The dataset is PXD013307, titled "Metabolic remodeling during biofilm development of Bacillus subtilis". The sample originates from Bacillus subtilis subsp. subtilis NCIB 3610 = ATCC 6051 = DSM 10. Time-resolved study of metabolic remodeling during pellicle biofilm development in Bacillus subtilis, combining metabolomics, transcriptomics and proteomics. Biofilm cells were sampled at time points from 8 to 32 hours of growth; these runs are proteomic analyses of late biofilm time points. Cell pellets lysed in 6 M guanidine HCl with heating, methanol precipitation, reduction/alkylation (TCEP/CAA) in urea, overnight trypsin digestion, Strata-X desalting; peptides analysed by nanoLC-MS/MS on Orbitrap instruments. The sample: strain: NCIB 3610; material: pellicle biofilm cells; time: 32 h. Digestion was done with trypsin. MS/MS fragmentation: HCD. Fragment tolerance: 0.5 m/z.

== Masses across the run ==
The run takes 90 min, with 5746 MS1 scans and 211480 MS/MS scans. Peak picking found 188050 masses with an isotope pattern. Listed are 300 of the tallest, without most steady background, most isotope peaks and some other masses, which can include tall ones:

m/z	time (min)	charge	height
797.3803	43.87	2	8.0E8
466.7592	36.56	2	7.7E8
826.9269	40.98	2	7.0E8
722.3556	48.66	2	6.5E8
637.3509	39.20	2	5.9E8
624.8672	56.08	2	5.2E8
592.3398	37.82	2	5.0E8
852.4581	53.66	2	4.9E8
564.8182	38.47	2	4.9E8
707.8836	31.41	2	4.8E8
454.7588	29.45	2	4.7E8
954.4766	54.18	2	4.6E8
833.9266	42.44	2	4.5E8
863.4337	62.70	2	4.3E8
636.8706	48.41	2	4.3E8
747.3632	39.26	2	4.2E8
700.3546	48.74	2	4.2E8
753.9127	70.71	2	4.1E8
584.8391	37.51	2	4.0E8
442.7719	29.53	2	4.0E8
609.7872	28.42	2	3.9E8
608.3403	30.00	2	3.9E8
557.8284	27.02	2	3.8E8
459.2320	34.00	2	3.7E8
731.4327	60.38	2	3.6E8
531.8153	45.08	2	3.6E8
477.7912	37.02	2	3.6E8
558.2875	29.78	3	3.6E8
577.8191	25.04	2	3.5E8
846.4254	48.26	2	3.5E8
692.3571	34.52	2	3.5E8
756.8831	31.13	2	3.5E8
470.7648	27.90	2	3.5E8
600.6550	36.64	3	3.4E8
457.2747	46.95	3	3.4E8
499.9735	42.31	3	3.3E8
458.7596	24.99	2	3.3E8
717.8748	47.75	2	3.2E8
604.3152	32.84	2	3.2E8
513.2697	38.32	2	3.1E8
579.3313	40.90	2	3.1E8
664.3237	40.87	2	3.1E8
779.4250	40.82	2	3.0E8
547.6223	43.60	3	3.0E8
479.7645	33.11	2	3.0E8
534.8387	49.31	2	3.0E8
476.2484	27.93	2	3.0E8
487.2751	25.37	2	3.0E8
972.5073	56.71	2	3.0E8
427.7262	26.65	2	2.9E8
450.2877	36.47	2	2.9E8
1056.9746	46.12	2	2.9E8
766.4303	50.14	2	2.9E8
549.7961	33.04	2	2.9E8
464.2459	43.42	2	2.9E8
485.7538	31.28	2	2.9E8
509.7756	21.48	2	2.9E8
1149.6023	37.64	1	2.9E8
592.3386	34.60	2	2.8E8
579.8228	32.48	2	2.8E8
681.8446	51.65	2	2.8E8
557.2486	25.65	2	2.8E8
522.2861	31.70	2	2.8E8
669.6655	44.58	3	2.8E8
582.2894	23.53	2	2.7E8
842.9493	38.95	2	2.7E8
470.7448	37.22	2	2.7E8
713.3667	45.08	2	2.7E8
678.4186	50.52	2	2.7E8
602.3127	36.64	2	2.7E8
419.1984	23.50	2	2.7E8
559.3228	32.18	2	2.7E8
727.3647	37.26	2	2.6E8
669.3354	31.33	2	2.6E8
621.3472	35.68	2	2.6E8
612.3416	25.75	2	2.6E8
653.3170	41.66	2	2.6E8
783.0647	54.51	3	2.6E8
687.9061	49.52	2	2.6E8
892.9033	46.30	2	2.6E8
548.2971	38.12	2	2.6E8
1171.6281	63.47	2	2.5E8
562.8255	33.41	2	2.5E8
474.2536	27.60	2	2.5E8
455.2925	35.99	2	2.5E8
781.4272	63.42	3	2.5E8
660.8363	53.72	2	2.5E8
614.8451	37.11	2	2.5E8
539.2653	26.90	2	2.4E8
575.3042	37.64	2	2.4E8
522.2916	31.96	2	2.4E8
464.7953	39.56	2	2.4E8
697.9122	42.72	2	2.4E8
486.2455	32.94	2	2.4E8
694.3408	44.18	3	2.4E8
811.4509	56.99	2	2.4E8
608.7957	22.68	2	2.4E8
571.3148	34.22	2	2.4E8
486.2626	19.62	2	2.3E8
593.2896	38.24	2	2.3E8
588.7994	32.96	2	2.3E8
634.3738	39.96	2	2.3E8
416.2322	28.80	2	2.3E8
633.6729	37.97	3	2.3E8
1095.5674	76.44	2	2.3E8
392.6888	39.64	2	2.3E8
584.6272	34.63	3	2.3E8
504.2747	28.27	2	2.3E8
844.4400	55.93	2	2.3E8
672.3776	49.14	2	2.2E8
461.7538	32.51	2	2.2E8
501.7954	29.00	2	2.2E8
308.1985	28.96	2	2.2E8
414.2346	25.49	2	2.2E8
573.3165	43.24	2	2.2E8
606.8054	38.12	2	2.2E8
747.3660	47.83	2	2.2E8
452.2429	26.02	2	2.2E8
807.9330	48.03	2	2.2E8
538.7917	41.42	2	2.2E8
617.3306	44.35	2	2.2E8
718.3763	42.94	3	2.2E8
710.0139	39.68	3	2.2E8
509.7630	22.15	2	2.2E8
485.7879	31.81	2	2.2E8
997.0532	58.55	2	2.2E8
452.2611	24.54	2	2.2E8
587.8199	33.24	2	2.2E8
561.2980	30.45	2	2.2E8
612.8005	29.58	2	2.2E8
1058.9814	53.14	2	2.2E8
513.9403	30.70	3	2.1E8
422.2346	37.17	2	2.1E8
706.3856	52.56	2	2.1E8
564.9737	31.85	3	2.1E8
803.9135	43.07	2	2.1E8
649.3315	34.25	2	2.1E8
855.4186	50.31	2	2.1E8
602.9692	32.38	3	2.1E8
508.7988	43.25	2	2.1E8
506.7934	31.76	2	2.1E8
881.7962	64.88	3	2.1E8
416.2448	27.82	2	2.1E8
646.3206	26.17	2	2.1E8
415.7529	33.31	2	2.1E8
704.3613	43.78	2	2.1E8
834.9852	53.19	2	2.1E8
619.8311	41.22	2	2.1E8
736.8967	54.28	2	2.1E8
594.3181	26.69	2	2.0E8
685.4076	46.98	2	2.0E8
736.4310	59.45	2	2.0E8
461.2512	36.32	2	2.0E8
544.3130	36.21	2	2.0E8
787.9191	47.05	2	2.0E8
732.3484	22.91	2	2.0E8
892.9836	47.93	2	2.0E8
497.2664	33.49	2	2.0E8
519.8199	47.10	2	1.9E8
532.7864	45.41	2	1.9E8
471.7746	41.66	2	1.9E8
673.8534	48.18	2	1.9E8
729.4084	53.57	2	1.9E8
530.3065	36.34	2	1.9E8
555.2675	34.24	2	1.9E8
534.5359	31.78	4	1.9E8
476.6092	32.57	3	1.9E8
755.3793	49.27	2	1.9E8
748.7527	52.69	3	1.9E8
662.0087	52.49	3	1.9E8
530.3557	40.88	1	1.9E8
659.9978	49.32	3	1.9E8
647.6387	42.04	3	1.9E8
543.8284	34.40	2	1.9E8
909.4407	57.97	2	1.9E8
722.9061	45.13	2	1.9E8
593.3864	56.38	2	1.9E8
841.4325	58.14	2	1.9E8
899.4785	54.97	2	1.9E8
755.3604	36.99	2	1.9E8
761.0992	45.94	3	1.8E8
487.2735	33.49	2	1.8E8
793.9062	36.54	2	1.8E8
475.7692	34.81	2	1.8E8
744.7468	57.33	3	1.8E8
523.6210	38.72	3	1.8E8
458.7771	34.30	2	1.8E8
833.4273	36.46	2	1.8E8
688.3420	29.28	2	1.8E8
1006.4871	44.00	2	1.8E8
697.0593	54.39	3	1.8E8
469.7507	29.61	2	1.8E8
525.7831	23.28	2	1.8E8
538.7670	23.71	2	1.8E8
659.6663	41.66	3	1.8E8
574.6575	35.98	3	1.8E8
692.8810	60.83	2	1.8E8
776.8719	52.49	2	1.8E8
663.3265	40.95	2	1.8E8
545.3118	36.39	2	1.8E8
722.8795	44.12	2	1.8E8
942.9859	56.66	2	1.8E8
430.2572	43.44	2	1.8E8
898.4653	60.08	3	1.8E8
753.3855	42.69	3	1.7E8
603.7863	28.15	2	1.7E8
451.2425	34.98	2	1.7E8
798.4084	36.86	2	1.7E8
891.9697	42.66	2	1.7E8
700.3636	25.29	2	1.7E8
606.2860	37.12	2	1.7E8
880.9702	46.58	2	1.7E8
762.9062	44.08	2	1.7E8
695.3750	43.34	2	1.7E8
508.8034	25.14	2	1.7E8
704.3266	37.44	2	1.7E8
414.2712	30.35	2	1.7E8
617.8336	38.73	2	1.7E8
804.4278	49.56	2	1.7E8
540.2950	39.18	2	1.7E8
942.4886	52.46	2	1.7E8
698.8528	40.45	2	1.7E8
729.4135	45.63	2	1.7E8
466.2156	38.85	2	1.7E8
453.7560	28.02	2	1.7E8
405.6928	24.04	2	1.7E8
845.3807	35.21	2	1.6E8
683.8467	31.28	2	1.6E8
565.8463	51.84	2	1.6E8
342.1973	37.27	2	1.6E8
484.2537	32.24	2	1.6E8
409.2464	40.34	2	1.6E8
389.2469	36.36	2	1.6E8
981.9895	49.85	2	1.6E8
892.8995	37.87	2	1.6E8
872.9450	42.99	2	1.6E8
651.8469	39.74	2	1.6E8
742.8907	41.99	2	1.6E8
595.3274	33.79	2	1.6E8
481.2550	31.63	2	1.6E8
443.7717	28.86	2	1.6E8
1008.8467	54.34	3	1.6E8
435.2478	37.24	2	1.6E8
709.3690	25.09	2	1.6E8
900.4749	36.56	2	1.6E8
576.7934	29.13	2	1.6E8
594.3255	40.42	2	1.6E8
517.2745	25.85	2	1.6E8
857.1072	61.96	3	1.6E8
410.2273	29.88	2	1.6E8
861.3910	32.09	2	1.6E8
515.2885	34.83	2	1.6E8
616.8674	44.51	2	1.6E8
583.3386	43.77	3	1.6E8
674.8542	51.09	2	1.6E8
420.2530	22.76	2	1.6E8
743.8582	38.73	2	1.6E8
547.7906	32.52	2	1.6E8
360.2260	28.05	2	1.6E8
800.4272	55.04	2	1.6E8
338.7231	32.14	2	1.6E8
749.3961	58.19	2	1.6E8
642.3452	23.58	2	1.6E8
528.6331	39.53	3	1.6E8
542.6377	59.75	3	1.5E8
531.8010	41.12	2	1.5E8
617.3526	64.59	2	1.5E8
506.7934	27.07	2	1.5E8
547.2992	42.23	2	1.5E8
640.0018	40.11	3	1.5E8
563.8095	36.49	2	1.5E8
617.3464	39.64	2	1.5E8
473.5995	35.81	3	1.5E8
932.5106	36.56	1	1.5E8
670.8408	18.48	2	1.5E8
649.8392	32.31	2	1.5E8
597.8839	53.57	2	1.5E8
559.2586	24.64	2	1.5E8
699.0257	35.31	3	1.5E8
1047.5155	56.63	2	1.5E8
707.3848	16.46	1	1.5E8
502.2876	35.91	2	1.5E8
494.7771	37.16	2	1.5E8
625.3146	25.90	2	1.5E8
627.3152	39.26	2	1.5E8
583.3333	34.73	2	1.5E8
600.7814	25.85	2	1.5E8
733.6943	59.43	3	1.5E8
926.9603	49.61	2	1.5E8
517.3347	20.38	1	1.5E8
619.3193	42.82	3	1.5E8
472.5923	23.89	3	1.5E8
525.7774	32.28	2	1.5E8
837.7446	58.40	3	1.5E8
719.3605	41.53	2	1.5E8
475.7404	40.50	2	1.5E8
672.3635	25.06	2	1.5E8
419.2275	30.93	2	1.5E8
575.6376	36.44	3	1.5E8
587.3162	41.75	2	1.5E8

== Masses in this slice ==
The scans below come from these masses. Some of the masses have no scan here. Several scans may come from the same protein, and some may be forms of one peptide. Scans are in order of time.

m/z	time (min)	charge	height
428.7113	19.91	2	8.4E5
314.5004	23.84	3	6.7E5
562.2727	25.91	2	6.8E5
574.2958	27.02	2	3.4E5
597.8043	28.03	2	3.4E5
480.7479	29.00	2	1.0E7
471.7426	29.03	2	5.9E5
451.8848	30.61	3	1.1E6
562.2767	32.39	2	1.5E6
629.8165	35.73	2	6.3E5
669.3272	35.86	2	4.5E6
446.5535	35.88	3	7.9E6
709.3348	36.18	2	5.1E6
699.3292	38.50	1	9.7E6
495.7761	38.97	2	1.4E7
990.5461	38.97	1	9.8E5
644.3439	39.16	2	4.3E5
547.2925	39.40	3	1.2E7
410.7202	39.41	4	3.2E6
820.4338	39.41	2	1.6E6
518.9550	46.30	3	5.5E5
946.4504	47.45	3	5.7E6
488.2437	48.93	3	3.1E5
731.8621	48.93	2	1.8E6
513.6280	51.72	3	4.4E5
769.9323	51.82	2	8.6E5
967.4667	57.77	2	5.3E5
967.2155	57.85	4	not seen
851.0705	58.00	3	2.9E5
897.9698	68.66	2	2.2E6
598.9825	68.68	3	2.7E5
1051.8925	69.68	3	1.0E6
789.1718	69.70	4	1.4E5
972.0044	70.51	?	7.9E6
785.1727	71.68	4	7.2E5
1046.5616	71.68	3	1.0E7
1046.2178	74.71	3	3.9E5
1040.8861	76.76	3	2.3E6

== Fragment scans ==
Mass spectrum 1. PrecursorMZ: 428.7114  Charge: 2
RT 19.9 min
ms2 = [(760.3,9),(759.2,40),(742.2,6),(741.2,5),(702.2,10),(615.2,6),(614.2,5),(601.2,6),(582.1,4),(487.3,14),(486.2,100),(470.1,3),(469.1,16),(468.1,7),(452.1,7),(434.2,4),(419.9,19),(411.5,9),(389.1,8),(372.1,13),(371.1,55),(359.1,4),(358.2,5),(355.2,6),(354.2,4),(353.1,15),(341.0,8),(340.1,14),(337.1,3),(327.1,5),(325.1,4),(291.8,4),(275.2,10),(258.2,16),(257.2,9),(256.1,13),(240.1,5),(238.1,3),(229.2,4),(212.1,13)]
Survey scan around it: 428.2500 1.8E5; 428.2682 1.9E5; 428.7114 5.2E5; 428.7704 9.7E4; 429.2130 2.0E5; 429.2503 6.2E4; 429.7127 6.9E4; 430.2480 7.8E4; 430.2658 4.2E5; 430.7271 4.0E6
Marked peaks: b2-H2O 240.1, b2 258.2, b3-H2O or y3-H2O 353.1, y3 or b3 371.1, parent-H2O++ 419.9, b4-NH3 or y4-NH3 469.1, y4 486.2, y4 isotope 487.3
Proposed sequence: QELDSHK [highly likely]
Protein: Phage/plasmid primase, P4 family (QL281_13130, A0AAQ3ELP5)

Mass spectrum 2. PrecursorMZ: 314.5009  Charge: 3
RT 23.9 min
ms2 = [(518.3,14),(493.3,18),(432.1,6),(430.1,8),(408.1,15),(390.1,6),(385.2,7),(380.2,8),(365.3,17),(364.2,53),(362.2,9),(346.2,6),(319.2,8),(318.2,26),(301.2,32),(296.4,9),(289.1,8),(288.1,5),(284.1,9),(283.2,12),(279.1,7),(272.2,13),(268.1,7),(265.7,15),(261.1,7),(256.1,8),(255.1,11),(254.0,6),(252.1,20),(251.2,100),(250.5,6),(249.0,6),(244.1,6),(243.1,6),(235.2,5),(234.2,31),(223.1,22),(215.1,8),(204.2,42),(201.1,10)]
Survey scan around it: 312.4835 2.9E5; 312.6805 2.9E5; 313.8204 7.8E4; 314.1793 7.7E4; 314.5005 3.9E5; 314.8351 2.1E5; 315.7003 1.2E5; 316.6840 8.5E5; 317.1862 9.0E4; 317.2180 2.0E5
Marked peaks: y2 204.2, a2 223.1, b2 251.2, y3-NH3 301.2, y3 318.2, b3 364.2, b3 isotope 365.3, b4 493.3
Proposed sequence: LHLEMNGK [almost certain]
Protein: Protein-arginine kinase (mcsB, P37570)

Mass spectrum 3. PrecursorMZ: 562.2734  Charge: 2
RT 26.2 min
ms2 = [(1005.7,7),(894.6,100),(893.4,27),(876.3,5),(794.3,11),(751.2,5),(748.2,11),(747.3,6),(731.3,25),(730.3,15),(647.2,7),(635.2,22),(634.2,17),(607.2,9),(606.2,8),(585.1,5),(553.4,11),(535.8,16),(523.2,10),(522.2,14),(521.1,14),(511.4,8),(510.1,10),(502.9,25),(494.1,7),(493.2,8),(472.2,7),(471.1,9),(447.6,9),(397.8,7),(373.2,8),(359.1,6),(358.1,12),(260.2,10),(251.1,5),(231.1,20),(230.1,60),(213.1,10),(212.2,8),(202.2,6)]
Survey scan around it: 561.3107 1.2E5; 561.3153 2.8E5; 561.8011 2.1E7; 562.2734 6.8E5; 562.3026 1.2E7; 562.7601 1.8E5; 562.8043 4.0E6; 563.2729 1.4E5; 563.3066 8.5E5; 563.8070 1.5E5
Marked peaks: b3 358.1, b4-H2O 471.1, parent-H2O++ 553.4, y5 635.2
Proposed sequence: EMPMFARNK [more likely than not]
Protein: Repressor Rok winged helix domain-containing protein (SC09_contig10orf00040, A0A0D1KM33), if the peptide is right

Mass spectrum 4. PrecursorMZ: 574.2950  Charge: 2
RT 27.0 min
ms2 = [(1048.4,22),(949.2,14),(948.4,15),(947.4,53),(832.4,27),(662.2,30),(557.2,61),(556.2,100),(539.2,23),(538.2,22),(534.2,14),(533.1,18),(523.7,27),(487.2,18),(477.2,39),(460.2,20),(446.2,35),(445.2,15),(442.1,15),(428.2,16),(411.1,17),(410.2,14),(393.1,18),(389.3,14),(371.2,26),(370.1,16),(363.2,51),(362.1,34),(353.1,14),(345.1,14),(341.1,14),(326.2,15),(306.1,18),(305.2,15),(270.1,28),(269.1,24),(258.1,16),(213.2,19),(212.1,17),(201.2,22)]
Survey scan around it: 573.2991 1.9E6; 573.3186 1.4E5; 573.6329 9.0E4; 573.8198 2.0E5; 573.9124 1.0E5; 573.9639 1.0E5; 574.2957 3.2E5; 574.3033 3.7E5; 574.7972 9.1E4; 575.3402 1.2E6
Marked peaks: b2 201.2, y2-H2O or y5-H2O++ 258.1, a4 345.1, y3-H2O 371.2, y3 389.3, y4-H2O 428.2, y4 446.2, y5 533.1, y6 662.2, y8 832.4, y9 947.4, y9 isotope 948.4, y10 1048.4
Proposed sequence: VTDGIESGLEK [almost certain]
Protein: Putative N-acetylmuramoyl-L-alanine amidase YrvJ (yrvJ, O32041)

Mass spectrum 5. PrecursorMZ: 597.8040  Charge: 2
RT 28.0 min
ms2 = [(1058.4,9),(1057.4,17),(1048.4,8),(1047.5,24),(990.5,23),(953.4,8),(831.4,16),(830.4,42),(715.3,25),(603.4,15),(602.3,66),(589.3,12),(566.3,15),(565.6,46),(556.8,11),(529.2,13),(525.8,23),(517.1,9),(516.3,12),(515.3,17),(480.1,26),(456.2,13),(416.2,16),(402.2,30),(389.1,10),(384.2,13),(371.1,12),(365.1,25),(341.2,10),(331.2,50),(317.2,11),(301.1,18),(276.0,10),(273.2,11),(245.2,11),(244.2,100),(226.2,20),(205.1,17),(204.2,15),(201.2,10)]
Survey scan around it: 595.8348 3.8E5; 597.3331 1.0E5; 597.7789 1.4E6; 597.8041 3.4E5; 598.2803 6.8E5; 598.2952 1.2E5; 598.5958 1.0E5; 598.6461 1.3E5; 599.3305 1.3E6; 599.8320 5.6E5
Marked peaks: y2 204.2, y3 317.2, y4 416.2, y10++ 525.8, y9 953.4
Proposed sequence: SGPGTSYEVIGK [highly likely]
Protein: Putative N-acetylmuramoyl-L-alanine amidase YrvJ (yrvJ, O32041)

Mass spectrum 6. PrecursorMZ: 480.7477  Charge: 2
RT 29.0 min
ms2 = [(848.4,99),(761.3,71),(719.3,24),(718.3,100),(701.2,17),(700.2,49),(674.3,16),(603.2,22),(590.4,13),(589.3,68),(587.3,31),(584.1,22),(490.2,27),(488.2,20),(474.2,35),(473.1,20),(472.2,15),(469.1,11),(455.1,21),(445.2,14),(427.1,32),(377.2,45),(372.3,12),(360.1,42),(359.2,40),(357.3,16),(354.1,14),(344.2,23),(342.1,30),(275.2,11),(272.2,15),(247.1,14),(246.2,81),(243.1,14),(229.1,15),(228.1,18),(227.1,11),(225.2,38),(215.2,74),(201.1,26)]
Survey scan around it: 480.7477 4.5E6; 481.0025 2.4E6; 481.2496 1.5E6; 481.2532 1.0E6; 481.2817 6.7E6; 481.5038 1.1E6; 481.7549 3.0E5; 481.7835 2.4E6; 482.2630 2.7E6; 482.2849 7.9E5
Marked peaks: a2 215.2, y2-H2O 228.1, b2 243.1, y2 246.2, y3-NH3 342.1, a3 344.2, b3-H2O 354.1, y3 359.2, y6++ 360.1, b3 372.3, b4-H2O 469.1, y4 474.2, b5-H2O 584.1, y5 589.3, y5 isotope 590.4, y6 718.3, y6 isotope 719.3
Proposed sequence: ELEDDIVK [almost certain]
Protein: Glutathione peroxidase homolog BsaA (bsaA, P52035)

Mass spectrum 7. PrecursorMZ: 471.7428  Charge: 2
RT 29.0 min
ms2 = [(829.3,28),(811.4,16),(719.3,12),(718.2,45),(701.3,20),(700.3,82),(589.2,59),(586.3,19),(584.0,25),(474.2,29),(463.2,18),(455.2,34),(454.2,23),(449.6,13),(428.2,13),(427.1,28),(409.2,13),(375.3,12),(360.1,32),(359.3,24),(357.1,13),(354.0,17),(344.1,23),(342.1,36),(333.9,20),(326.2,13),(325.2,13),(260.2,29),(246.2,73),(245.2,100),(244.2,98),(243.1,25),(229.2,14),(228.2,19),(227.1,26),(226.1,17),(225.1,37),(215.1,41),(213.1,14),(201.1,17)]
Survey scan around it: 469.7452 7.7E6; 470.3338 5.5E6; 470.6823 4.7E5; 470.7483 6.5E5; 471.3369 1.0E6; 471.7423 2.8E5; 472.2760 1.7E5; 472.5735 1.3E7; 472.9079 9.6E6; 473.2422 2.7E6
Marked peaks: a2 215.1, b2-H2O 225.1, b2 243.1, y2 246.2, y3-NH3 or y6-H2O++ 342.1, b3 354.0, y3 359.3, y4 474.2, b5 584.0, y5 589.2, y6 700.3, y6 isotope 701.3
Proposed sequence: ELE(-18.01)DDIVK [about even]; else E(-18.01)LEDDIVK [about even]
Positional isomers that this scan does not fully resolve.
Protein: Glutathione peroxidase homolog BsaA (bsaA, P52035)

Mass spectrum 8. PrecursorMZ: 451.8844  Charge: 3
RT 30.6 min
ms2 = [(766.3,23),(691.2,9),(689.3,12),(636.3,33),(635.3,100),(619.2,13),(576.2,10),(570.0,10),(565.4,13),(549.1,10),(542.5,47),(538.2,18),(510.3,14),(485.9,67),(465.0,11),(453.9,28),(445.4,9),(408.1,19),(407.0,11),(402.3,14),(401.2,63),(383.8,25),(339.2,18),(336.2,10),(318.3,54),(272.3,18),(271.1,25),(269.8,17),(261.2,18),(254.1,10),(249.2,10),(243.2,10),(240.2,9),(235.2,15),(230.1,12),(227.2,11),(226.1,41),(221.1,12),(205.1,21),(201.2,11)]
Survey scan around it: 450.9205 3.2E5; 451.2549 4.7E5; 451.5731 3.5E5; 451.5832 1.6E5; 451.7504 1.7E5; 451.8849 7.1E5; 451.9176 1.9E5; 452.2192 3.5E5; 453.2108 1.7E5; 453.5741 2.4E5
Marked peaks: y3++ 201.2, a3 243.2, b3-NH3 254.1, y4++ 269.8, b3 271.1, y5++ 318.3, y6++ 383.8, y3 401.2, y3 isotope 402.3, y8++ 485.9, y4 538.2, y9++ 542.5, y5 635.3, y5 isotope 636.3, y6 766.3
Proposed sequence: GNVLGM(+15.99)MPHPER [highly likely]; else GNVLGMM(+15.99)PHPER [less likely]
Positional isomers that this scan does not fully resolve.
Protein: Phosphoribosylformylglycinamidine synthase subunit PurQ (purQ, P12041)

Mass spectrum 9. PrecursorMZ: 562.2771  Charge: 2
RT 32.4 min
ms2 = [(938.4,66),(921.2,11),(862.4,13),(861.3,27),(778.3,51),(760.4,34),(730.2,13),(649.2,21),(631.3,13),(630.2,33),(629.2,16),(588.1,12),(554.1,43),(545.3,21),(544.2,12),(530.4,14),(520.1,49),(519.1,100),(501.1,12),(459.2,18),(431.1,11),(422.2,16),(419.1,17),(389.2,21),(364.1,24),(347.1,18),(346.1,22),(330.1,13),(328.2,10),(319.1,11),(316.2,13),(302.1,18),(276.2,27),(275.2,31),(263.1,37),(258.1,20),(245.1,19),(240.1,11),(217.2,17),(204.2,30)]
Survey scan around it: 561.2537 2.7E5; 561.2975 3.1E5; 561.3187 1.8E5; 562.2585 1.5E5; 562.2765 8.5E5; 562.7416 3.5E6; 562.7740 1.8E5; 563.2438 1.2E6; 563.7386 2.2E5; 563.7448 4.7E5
Marked peaks: y2 204.2, b2-H2O 245.1, y3-NH3 258.1, b2 263.1, y3 275.2, b3-H2O 346.1, b3 364.1, y4 422.2, b4-H2O 459.2, y5 519.1, parent-NH3++ 554.1, y7 760.4, y8 861.3, y8 isotope 862.4
Proposed sequence: DM(+15.99)TLQPFAGK [almost certain]
Protein: Glutathione peroxidase homolog BsaA (bsaA, P52035)

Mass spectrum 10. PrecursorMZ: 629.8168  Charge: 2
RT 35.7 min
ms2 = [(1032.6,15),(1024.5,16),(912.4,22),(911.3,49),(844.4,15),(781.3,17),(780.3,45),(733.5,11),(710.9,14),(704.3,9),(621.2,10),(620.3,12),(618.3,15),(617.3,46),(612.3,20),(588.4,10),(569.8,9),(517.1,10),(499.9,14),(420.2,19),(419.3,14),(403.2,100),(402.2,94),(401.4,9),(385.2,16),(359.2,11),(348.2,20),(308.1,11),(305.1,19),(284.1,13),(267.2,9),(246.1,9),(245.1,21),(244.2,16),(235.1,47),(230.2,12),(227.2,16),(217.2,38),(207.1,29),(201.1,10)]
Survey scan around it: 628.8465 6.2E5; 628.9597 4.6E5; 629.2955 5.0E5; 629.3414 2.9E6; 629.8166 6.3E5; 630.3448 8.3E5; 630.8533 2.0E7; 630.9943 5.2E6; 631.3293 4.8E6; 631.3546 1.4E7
Marked peaks: a2 207.1, b2 235.1, b3 348.2, y3-NH3 385.2, y3 402.2, y6 617.3, y6 isotope 618.3, y7 780.3, y7 isotope 781.3, y8 911.3, y8 isotope 912.4, y9 1024.5
Proposed sequence: AYIMYGGTNLR [almost certain]
Protein: Putative N-acetylmuramoyl-L-alanine amidase YrvJ (yrvJ, O32041)

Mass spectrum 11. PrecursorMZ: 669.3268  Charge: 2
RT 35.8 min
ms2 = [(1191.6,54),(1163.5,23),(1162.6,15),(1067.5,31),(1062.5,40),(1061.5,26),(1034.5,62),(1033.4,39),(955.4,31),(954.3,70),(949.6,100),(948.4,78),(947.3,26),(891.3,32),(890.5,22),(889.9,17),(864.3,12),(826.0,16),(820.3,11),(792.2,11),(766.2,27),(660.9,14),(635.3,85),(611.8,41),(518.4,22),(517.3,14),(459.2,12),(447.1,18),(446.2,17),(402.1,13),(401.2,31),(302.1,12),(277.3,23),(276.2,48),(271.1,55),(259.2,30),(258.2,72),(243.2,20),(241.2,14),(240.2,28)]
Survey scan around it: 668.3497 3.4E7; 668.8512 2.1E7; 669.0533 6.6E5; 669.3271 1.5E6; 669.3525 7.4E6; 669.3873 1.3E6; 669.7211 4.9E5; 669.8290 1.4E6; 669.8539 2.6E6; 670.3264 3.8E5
Compared with scan 8, the neutral mass is about 15.99 Da lighter. The peaks in common include scan 8's b3, y3, y5 and y6.
Marked peaks: a3 243.2, b3 271.1, y3 401.2, y5 635.3, y6 766.2, y8 954.3, y8 isotope 955.4, b10 1034.5, y9 1067.5, b11 1163.5
Proposed sequence: GNVLGMMPHPER [almost certain]
Protein: Phosphoribosylformylglycinamidine synthase subunit PurQ (purQ, P12041)

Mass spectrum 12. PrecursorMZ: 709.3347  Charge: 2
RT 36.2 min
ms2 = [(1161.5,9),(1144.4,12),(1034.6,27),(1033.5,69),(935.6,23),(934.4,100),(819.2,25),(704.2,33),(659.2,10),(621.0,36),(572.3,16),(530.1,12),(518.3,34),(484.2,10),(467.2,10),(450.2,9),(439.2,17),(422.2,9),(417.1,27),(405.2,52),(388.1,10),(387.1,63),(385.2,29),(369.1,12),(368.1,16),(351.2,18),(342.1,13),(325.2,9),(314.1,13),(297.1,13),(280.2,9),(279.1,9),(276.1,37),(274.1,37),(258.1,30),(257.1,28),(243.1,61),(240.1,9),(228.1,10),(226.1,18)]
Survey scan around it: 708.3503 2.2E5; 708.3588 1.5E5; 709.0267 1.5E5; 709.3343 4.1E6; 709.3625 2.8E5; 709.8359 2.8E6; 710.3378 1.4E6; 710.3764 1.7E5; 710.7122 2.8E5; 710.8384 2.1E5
Marked peaks: b3-NH3 240.1, b3 257.1, y2-H2O 258.1, y2 276.1, b4-NH3 368.1, b4 385.2, y3 405.2, b5-NH3 467.2, b5 484.2, y4 518.3, y5 704.2, y7 934.4, y7 isotope 935.6, y8 1033.5, y8 isotope 1034.6, y9-NH3 1144.4, y9 1161.5
Proposed sequence: AANQVDDWIEEK [almost certain]
Protein: Protein-arginine kinase (mcsB, P37570)

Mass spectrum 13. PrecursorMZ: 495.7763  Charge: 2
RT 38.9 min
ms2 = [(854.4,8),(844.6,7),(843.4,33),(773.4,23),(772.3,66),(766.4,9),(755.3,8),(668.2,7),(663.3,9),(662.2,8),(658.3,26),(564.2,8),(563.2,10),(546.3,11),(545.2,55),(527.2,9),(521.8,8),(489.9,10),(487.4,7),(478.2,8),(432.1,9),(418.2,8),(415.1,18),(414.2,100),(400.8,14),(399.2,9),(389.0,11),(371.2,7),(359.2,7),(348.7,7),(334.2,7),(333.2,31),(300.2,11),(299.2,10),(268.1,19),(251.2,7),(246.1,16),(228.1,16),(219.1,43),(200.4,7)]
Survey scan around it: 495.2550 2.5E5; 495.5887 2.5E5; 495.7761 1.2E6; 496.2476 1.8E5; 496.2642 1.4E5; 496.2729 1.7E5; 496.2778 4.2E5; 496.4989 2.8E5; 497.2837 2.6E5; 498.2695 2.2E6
Marked peaks: b2 219.1, y2-H2O 228.1, y2 246.1, y3-H2O 299.2, y3-NH3 300.2, b3 333.2, y4 414.2, y4 isotope 415.1, a4 418.2, y5 545.2, y5 isotope 546.3, y6 658.3, y7-NH3 755.3, y7 772.3, y7 isotope 773.4, y8 843.4, y8 isotope 844.6
Proposed sequence: FANIMPAVK [almost certain]
Protein: Phosphoribosylformylglycinamidine synthase subunit PurQ (purQ, P12041)

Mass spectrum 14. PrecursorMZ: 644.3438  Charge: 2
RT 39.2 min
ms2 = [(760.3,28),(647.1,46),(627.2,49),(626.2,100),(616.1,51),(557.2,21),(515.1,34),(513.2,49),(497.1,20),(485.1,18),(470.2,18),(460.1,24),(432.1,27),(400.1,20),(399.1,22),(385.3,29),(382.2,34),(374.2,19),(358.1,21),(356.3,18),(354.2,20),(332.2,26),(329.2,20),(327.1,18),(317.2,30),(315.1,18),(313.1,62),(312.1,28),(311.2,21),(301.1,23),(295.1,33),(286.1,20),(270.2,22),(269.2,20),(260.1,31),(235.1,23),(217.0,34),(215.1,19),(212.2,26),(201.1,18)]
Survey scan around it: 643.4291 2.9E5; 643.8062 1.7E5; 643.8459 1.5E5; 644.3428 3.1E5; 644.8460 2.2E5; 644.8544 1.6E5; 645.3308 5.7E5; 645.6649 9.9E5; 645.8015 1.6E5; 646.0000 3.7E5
Marked peaks: y2 260.1, b3 286.1, y3 317.2, y4 432.1, y5-H2O 485.1, y7 647.1, y8 760.3
Proposed sequence: AVDELLGSADGLK [highly likely]
Protein: Phosphoribosylformylglycinamidine synthase subunit PurQ (purQ, P12041)

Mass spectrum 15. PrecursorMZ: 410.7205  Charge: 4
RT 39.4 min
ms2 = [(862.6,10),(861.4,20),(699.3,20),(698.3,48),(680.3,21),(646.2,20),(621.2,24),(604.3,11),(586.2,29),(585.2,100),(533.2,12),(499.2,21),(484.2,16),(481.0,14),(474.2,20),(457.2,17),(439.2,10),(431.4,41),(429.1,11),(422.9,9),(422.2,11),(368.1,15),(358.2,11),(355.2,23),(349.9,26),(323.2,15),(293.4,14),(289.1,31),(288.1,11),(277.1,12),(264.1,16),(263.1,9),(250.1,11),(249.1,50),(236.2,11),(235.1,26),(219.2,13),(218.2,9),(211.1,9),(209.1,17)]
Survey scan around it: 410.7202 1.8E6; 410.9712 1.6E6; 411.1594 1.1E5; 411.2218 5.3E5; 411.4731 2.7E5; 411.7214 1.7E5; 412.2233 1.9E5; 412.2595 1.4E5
Marked peaks: y2 218.2, y7+++ 288.1, b3 323.2, y6++ 349.9, y3 355.2, y7++ 431.4, y8++ 481.0, y4 484.2, b5 533.2, y5 585.2, y5 isotope 586.2, b6 680.3, y6 698.3, y6 isotope 699.3, y7 861.4
Proposed sequence: NAHPLFVYLTEHAK [almost certain]
Protein: Glutathione peroxidase homolog BsaA (bsaA, P52035)

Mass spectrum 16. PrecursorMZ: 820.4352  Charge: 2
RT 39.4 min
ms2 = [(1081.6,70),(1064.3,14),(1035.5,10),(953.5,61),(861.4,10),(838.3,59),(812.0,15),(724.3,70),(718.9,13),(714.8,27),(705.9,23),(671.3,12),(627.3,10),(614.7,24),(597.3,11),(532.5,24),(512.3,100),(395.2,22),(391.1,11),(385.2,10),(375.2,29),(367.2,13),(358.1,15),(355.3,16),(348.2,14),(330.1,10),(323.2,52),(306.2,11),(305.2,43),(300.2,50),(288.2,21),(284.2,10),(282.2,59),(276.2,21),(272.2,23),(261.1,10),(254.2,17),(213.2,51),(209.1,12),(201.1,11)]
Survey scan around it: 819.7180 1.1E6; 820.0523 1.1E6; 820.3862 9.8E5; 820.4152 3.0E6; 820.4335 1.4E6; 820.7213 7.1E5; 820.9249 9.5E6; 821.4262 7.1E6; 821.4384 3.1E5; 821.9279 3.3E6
Same neutral mass as scan 15, at another charge and at about the same time. Shared peaks include scan 15's b3, y3 and y7.
Marked peaks: y2-NH3 201.1, b3-H2O 305.2, b3 323.2, y3 355.3, y7 861.4
Proposed sequence: NAHPLFVYLTEHAK [about even]
Protein: Glutathione peroxidase homolog BsaA (bsaA, P52035), if the peptide is right

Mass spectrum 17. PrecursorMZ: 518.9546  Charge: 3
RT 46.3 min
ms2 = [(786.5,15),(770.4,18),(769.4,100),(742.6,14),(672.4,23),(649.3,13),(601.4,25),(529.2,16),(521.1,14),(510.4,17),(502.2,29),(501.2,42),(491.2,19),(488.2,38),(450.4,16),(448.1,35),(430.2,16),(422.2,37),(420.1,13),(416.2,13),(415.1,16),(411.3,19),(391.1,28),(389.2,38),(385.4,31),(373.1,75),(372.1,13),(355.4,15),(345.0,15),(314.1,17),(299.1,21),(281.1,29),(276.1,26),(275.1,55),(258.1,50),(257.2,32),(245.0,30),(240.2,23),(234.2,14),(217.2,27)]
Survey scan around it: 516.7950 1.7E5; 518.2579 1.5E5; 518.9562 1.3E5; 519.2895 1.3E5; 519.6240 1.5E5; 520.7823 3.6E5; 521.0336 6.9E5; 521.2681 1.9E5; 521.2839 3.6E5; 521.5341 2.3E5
Marked peaks: b3-H2O 240.2, b3 258.1, y2 276.1, y7++ 385.4, y3 389.2, y4 488.2, y9++ 510.4, y5 601.4, y11++ 649.3, y6 672.4, y13++ 742.6, y7 769.4, y7 isotope 770.4
Proposed sequence: ASVMM(+15.99)HLPALVLTR [more likely than not]; else ASVM(+15.99)MHLPALVLTR [less likely]
Positional isomers that this scan does not fully resolve.
Protein: Protein-arginine kinase (mcsB, P37570)

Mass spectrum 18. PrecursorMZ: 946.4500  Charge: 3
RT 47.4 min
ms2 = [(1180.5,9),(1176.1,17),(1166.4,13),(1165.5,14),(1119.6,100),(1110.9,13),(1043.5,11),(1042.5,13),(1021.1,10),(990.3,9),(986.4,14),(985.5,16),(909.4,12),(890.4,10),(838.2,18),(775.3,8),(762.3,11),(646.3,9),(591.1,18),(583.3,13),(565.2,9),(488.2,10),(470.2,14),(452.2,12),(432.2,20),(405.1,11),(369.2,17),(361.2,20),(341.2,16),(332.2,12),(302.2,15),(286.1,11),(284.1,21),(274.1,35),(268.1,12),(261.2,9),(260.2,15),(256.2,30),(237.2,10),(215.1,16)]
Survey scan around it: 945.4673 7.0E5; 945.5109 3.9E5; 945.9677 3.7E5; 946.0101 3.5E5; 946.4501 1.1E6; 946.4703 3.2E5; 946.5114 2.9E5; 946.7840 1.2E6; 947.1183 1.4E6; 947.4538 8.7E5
Marked peaks: b3-H2O 256.2, y2 260.2, b3 274.1, y3 361.2, b4-H2O 369.2, y4 432.2, b5-H2O 470.2, b5 488.2, b6-H2O or y10++ 583.3, y6 646.3, y8 890.4, y17++ 985.5, y18++ 1021.1, y10 1165.5, y10 isotope 1166.4
Proposed sequence: GESITIPVAHGEGNFYC(+57.02)DDETLATLK [highly likely]
Protein: Phosphoribosylformylglycinamidine synthase subunit PurQ (purQ, P12041)

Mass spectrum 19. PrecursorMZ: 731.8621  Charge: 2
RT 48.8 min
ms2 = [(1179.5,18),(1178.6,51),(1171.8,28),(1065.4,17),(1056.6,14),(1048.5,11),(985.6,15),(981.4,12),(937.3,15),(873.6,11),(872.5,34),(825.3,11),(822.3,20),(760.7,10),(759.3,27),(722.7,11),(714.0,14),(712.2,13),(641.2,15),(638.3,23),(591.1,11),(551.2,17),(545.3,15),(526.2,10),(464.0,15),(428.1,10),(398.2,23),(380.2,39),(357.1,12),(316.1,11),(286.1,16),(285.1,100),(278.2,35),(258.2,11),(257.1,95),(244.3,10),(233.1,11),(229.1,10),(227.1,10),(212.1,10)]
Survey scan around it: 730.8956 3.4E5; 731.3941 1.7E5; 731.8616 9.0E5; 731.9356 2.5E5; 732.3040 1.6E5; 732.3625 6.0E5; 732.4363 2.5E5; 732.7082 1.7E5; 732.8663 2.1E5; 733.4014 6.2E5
Marked peaks: a2 257.1, y2 278.2, b2 285.1, b3-H2O 380.2, b3 398.2, y3 464.0, b4 526.2, y4 551.2, y5 638.3, b5 641.2, b6 712.2, parent-H2O++ 722.7, y7 822.3, b7 825.3, y8 937.3, b9-H2O 981.4, y9-NH3 1048.5, y9 1065.4, y10 1178.6, y10 isotope 1179.5
Proposed sequence: HFIQDALSSWMK [almost certain]
Protein: Protein-arginine kinase (mcsB, P37570)

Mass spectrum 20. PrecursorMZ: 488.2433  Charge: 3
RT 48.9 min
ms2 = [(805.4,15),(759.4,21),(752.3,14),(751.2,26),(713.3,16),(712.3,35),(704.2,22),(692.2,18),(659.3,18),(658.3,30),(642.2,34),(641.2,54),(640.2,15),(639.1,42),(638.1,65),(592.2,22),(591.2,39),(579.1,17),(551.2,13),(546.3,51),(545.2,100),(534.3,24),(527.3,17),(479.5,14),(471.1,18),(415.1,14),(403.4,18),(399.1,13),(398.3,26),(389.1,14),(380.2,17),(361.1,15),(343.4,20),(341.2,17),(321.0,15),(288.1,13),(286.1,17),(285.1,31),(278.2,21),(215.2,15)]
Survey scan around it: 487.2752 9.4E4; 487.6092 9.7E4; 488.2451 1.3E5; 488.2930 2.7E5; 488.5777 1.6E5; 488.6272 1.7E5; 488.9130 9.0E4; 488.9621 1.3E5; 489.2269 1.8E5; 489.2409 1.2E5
The same neutral mass as scan 19, at another charge and at about the same time. Recurring here: that scan's b2, b3, b5, b6, y2, y4 and y5.
Marked peaks: y2 278.2, b2 285.1, b5++ 321.0, b3-H2O 380.2, b3 398.3, y4-NH3 534.3, y4 551.2, y5 638.1, b5 641.2, b6 712.3, b6 isotope 713.3, y6 751.2, y6 isotope 752.3
Proposed sequence: HFIQDALSSWMK [almost certain]
Protein: Protein-arginine kinase (mcsB, P37570)

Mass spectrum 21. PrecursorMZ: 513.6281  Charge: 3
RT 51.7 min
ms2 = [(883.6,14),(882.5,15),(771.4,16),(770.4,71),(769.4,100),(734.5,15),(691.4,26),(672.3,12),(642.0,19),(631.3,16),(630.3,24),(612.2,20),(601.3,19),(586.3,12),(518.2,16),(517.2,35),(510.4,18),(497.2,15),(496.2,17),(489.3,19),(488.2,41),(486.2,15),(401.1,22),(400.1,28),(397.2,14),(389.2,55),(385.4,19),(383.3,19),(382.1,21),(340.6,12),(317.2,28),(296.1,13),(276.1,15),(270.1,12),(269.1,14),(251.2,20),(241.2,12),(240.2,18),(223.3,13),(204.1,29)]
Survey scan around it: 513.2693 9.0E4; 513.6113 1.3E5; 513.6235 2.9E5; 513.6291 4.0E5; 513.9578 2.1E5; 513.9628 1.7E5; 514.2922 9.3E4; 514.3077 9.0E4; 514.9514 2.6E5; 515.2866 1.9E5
Marked peaks: y2 276.1, y9+++ 340.6, y7++ 385.4, y3 389.2, y4 488.2, y4 isotope 489.3, y9++ 510.4, b10-H2O++ 517.2, y5 601.3, y6 672.3, y13++ 734.5, y7 769.4, y8 882.5
Proposed sequence: ASVMMHLPALVLTR [highly likely]
Protein: Protein-arginine kinase (mcsB, P37570)

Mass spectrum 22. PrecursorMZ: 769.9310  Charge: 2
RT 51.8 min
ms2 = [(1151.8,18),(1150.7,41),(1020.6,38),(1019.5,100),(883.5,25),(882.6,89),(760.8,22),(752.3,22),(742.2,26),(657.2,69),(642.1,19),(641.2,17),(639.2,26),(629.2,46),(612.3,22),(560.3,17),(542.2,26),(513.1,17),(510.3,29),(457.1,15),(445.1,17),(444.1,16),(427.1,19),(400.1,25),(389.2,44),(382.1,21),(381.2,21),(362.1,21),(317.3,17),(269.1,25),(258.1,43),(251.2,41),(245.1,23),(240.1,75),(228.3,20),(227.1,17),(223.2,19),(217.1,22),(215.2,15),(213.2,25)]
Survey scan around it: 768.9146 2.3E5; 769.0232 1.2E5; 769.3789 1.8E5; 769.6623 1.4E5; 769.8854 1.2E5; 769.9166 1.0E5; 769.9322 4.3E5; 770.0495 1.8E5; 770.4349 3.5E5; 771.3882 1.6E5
Marked peaks: b3-H2O 240.1, b3 258.1, y3 or b4 389.2, y9++ 510.3, a6 629.2, b6-H2O 639.2, b6 657.2, b7-H2O 752.3, parent-H2O++ 760.8, y8 882.6, y8 isotope 883.5, y9 1019.5, y9 isotope 1020.6, y10 1150.7, y10 isotope 1151.8
Proposed sequence: ASVMMHLPALVLTR [highly likely]
Protein: Protein-arginine kinase (mcsB, P37570)

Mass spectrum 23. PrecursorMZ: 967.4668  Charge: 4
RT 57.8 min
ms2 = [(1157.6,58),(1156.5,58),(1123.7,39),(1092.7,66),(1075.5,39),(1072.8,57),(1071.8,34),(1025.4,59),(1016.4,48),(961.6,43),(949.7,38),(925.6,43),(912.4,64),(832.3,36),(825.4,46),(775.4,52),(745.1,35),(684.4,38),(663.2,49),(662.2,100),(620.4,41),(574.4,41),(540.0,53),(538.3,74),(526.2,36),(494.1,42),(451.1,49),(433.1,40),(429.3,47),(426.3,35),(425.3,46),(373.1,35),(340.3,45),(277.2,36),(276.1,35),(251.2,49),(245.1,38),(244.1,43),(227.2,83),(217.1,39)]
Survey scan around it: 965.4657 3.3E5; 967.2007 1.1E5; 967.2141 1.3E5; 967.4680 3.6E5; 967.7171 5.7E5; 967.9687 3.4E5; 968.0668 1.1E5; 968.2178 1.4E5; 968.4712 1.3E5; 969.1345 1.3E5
Marked peaks: b2 251.2, y3 425.3, b4 451.1, y4 540.0, b6 662.2, b6 isotope 663.2, b7 775.4, y7 912.4, y24+++ 925.6, y8 1025.4, y18++ 1071.8, b10 1092.7, y9 1156.5
Proposed sequence: HLISPNLTESPFGGC(+57.02)LLSENEEVSVMLNEEDHIR selected as M+1 [highly likely]
Protein: Protein-arginine kinase (mcsB, P37570)

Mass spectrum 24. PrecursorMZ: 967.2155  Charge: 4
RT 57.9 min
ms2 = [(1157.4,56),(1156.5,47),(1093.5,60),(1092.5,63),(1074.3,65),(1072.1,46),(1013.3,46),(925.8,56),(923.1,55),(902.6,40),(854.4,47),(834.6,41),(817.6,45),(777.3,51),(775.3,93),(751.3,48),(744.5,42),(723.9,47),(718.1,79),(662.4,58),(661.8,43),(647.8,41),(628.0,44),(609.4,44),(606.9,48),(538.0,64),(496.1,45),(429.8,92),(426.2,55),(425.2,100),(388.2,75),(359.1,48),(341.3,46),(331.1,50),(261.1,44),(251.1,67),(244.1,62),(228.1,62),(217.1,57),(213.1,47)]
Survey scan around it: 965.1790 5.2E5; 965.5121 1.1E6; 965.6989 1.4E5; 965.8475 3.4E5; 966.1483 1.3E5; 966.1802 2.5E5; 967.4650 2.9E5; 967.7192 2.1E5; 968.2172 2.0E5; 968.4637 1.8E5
Marked peaks: b2 251.1, b7++ 388.2, y3 425.2, b6 662.4, b7 775.3, y18++ 1072.1, b10 1092.5, y9 1156.5
Proposed sequence: HLISPNLTESPFGGC(+57.02)LLSENEEVSVMLNEEDHIR [highly likely]
Protein: Protein-arginine kinase (mcsB, P37570)

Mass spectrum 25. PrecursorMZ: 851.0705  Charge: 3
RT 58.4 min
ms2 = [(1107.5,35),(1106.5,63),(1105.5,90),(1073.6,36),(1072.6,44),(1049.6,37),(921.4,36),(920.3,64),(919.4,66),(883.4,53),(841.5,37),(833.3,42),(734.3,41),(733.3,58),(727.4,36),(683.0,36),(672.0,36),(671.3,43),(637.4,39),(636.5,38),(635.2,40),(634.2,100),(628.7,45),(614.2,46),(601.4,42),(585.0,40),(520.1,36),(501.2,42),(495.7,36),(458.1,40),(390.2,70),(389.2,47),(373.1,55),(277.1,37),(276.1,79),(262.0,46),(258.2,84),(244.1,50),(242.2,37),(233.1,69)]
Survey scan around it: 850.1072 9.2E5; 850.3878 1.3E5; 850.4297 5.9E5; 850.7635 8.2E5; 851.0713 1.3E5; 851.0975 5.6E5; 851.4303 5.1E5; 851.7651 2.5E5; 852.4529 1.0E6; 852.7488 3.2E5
Marked peaks: -
Proposed sequence: unidentified

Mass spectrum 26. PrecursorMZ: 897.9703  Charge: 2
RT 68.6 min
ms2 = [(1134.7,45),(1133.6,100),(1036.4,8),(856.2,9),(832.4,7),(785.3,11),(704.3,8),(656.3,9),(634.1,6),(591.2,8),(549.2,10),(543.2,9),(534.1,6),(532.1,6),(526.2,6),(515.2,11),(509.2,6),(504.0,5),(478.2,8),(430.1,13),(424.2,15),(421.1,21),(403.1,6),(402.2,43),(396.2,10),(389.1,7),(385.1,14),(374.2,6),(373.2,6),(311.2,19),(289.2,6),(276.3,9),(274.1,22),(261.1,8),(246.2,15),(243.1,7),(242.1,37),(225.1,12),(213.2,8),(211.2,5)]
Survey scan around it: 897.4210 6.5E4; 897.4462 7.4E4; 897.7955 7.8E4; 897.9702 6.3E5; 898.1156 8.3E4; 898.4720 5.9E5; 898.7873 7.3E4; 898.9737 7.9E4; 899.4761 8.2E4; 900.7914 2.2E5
Marked peaks: b2-NH3 225.1, b2 242.1, y2-NH3 261.1, b3-NH3 385.1, b3 402.2, b3 isotope 403.1, y4 478.2, b4 515.2, y5 591.2, y6 704.3, y7 832.4, y9 1036.4, y10 1133.6, y10 isotope 1134.7
Proposed sequence: IQC(+57.02)LFPGFQLLEAMK [almost certain]
Protein: Protein-arginine kinase (mcsB, P37570)

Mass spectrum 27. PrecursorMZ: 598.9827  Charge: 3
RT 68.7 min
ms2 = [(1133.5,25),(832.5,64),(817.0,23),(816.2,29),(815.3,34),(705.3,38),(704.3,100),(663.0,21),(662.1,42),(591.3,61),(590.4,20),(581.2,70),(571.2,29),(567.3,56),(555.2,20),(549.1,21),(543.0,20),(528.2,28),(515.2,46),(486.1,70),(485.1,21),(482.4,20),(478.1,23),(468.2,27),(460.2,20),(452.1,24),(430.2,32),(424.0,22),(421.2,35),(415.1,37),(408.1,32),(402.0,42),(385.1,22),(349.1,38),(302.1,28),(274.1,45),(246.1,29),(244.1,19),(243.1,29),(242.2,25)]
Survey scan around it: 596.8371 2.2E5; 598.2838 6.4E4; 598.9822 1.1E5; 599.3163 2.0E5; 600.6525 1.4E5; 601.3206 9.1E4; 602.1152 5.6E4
The same neutral mass as scan 26, in a different charge state and at about the same time. The peaks in common include scan 26's b2, b3, b4, y4, y5, y6, y7 and y10.
Marked peaks: b2 242.2, y3 349.1, b3-NH3 385.1, b3 402.0, y4-H2O 460.2, y4 478.1, b8++ 482.4, b4 515.2, y10++ 567.3, y5 591.3, b5 662.1, b5 isotope 663.0, y6 704.3, y6 isotope 705.3, y7 832.5, y10 1133.5
Proposed sequence: IQC(+57.02)LFPGFQLLEAMK [almost certain]
Protein: Protein-arginine kinase (mcsB, P37570)

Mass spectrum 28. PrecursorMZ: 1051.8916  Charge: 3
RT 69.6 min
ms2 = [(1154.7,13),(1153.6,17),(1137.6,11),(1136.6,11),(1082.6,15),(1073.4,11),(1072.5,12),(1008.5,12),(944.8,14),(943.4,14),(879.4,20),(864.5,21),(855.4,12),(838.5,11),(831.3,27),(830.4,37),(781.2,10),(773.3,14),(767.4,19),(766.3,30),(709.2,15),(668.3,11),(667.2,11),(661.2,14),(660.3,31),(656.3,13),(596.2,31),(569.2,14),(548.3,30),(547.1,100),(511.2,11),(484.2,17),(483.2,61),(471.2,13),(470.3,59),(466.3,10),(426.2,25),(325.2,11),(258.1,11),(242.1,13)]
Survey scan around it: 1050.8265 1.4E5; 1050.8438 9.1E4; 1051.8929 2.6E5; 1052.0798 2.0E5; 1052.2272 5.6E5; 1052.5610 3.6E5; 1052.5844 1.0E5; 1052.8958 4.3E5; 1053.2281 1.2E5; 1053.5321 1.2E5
Marked peaks: b10++ 483.2, b6-NH3 511.2, y5 547.1, b7 656.3, y6 660.3, y6 isotope 661.2, y7 773.3, y8 830.4, b17-H2O++ 855.4, b17++ 864.5, y9 943.4, y10 1072.5, b22-H2O++ 1153.6
Proposed sequence: QAAAEGKPVLGVC(+57.02)NGFQILQELGLLPGAM(+15.99)R [highly likely]
Protein: Phosphoribosylformylglycinamidine synthase subunit PurQ (purQ, P12041)

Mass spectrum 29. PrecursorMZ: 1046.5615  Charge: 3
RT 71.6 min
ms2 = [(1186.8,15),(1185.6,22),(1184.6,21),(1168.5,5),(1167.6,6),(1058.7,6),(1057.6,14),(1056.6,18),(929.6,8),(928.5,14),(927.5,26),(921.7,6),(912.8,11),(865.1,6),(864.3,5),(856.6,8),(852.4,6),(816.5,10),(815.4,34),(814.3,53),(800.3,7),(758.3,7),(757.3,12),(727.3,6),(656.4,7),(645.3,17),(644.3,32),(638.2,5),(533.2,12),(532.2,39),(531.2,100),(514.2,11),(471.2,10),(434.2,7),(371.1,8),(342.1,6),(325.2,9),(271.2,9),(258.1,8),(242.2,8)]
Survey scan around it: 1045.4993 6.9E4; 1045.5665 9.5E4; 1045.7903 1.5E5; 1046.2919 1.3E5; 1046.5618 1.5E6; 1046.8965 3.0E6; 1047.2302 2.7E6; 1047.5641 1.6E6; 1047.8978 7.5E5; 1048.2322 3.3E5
Relative to scan 28, the neutral mass is about 15.99 Da lighter. Recurring here: that scan's b7 and b17++. Shifted by that mass: scan 28's y5 to 531.2, y6 to 644.3, y7 to 757.3, y8 to 814.3, y9 to 927.5.
Marked peaks: b3 271.2, b4-NH3 325.2, b4 342.1, y4 434.2, b5 471.2, y5-NH3 514.2, y5 531.2, y5 isotope 532.2, b7-H2O 638.2, y6 644.3, y6 isotope 645.3, b7 656.4, b15++ 727.3, y7 757.3, y7 isotope 758.3, b16++ 800.3, y8 814.3, y8 isotope 815.4, b9 852.4, b17++ 864.3, y9 927.5, y9 isotope 928.5, y10 1056.6, y10 isotope 1057.6, y11-NH3 1167.6, y11 1184.6
Proposed sequence: QAAAEGKPVLGVC(+57.02)NGFQILQELGLLPGAMR [almost certain]
Protein: Phosphoribosylformylglycinamidine synthase subunit PurQ (purQ, P12041)

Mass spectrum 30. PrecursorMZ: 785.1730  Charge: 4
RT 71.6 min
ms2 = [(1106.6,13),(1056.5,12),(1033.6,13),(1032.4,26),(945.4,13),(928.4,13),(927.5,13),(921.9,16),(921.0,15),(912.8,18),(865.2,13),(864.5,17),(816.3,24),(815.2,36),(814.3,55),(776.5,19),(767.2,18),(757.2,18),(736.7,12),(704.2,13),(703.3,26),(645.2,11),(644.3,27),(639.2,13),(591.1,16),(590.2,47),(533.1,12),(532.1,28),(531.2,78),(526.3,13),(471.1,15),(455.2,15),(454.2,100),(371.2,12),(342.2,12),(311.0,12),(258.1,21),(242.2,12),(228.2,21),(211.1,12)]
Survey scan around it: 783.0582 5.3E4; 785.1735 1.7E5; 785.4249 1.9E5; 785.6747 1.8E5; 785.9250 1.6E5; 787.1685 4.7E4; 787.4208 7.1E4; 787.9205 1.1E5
Same neutral mass as scan 29, at another charge and at about the same time. Shared peaks include scan 29's b5, b17++, y5, y6, y7, y8, y9 and y10.
Marked peaks: b4 342.2, b5 471.1, y5 531.2, y5 isotope 532.1, b7-NH3 639.2, y6 644.3, y6 isotope 645.2, y7 757.2, y8 814.3, y8 isotope 815.2, b17++ 864.5, b18++ 921.0, y9 927.5, b20-H2O++ 1032.4, y10 1056.5
Proposed sequence: QAAAEGKPVLGVC(+57.02)NGFQILQELGLLPGAMR [highly likely]
Protein: Phosphoribosylformylglycinamidine synthase subunit PurQ (purQ, P12041)

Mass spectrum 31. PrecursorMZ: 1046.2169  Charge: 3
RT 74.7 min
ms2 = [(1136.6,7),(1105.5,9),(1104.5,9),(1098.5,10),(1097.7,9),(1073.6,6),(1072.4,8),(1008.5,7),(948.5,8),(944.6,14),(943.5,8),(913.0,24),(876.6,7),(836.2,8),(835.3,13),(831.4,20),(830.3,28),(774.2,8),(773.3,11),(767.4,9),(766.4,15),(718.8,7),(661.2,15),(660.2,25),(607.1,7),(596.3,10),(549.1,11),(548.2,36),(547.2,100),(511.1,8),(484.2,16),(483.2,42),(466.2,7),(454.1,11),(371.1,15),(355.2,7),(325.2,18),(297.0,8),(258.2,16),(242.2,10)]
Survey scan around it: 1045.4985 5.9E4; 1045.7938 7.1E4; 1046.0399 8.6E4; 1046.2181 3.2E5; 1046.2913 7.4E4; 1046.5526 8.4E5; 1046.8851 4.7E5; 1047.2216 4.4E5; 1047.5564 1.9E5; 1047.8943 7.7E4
Against scan 28, this peptide measures about 17.02 Da lighter. Recurring here: scan 28's y5, y6, y7, y8, y9 and y10.
Marked peaks: a4 297.0, b4 325.2, b5 454.1, b6 511.1, y5 547.2, y5 isotope 548.2, y6 660.2, b15++ 718.8, y7 773.3, y8 830.3, b9 835.3, b9 isotope 836.2, y9 943.5, b10 948.5, y10 1072.4, b21++ 1097.7, b12 1104.5
Proposed sequence: (-17.03)-QAAAEGKPVLGVC(+57.02)NGFQILQELGLLPGAM(+15.99)R [highly likely]
Protein: Phosphoribosylformylglycinamidine synthase subunit PurQ (purQ, P12041)

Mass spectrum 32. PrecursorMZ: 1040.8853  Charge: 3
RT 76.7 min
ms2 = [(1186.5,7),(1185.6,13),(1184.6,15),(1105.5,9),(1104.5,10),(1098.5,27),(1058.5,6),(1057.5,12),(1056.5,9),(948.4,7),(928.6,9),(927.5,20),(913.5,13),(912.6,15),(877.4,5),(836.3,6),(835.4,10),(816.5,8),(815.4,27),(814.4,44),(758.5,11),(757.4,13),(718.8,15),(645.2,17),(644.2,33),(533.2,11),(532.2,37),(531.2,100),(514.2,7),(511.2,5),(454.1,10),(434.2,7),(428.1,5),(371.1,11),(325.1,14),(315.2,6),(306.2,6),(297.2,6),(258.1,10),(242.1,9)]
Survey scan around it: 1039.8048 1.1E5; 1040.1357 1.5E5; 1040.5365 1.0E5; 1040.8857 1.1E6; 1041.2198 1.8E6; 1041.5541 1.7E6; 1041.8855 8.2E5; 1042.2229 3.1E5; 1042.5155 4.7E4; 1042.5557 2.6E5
Relative to scan 31, this peptide measures about 15.99 Da lighter. Shared peaks include that scan's b4, b5, b6, b9, b10, b12 and b15++. Moved by the same mass: scan 31's y5 to 531.2, y6 to 644.2, y7 to 757.4, y8 to 814.4, y9 to 927.5.
Marked peaks: a4 297.2, y2 306.2, b4 325.1, y4 434.2, b5 454.1, b6 511.2, y5-NH3 514.2, y5 531.2, y5 isotope 532.2, y6 644.2, y6 isotope 645.2, b15++ 718.8, y7 757.4, y8 814.4, y8 isotope 815.4, b9 835.4, b9 isotope 836.3, b18++ 912.6, y9 927.5, y9 isotope 928.6, b10 948.4, y10 1056.5, b12 1104.5, y11 1184.6, y11 isotope 1185.6
Proposed sequence: (-17.03)-QAAAEGKPVLGVC(+57.02)NGFQILQELGLLPGAMR [almost certain]
Protein: Phosphoribosylformylglycinamidine synthase subunit PurQ (purQ, P12041)

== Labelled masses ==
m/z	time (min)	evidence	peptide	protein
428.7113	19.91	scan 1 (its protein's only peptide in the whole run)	QELDSHK	Phage/plasmid primase, P4 family (A0AAQ3ELP5) (rests on one peptide)
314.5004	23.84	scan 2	LHLEMNGK	mcsB
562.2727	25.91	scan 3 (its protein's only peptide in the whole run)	EMPMFARNK (uncertain)	Repressor Rok winged helix domain-containing protein (A0A0D1KM33), if the peptide is right (rests on one peptide)
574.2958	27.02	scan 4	VTDGIESGLEK	yrvJ
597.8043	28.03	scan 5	SGPGTSYEVIGK	yrvJ
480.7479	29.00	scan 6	ELEDDIVK	bsaA
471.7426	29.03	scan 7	ELE(-18.01)DDIVK (site uncertain)	bsaA
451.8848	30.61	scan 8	GNVLGM(+15.99)MPHPER (site uncertain)	purQ
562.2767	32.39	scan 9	DM(+15.99)TLQPFAGK	bsaA
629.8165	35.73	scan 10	AYIMYGGTNLR	yrvJ
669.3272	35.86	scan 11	GNVLGMMPHPER	purQ
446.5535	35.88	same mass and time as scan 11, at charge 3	GNVLGMMPHPER	purQ
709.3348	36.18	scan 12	AANQVDDWIEEK	mcsB
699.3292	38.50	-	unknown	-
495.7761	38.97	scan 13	FANIMPAVK	purQ
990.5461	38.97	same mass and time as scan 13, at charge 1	FANIMPAVK	purQ
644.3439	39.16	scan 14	AVDELLGSADGLK	purQ
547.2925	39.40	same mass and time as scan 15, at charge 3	NAHPLFVYLTEHAK	bsaA
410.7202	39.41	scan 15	NAHPLFVYLTEHAK	bsaA
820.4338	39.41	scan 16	NAHPLFVYLTEHAK (uncertain)	bsaA, if the peptide is right
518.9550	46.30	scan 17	ASVMM(+15.99)HLPALVLTR (site uncertain)	mcsB
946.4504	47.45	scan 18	GESITIPVAHGEGNFYC(+57.02)DDETLATLK	purQ
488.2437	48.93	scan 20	HFIQDALSSWMK	mcsB
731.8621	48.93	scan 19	HFIQDALSSWMK	mcsB
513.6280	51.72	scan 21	ASVMMHLPALVLTR	mcsB
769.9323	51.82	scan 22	ASVMMHLPALVLTR	mcsB
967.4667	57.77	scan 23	HLISPNLTESPFGGC(+57.02)LLSENEEVSVMLNEEDHIR selected as M+1	mcsB
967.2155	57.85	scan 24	HLISPNLTESPFGGC(+57.02)LLSENEEVSVMLNEEDHIR	mcsB
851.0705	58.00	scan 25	unknown	-
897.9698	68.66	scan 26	IQC(+57.02)LFPGFQLLEAMK	mcsB
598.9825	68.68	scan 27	IQC(+57.02)LFPGFQLLEAMK	mcsB
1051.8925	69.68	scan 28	QAAAEGKPVLGVC(+57.02)NGFQILQELGLLPGAM(+15.99)R	purQ
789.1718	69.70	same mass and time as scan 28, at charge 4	QAAAEGKPVLGVC(+57.02)NGFQILQELGLLPGAM(+15.99)R	purQ
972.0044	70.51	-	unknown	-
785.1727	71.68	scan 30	QAAAEGKPVLGVC(+57.02)NGFQILQELGLLPGAMR	purQ
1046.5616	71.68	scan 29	QAAAEGKPVLGVC(+57.02)NGFQILQELGLLPGAMR	purQ
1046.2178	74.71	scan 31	(-17.03)-QAAAEGKPVLGVC(+57.02)NGFQILQELGLLPGAM(+15.99)R	purQ
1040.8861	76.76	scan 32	(-17.03)-QAAAEGKPVLGVC(+57.02)NGFQILQELGLLPGAMR	purQ

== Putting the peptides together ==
- Scans 2, 12, 17, 19, 20, 21, 22, 23, 24, 26 and 27: 6 peptides of Protein-arginine kinase (mcsB, P37570). These scans cover residues 5-16, 92-152, 177-190 and 349-356 of its 363 residues.
- Scans 4, 5 and 10: 3 peptides of Putative N-acetylmuramoyl-L-alanine amidase YrvJ (yrvJ, O32041). These scans cover residues 116-127, 261-271 and 505-515 of its 518 residues.
- Scans 6, 7, 9 and 15: 3 peptides of Glutathione peroxidase homolog BsaA (bsaA, P52035). These scans cover residues 15-24, 101-114 and 149-156 of its 160 residues. Scan 16 may belong here too.
- Scans 8, 11, 13, 14, 18, 28, 29, 30, 31 and 32: 5 peptides of Phosphoribosylformylglycinamidine synthase subunit PurQ (purQ, P12041). These scans cover residues 65-103, 133-158 and 186-210 of its 227 residues.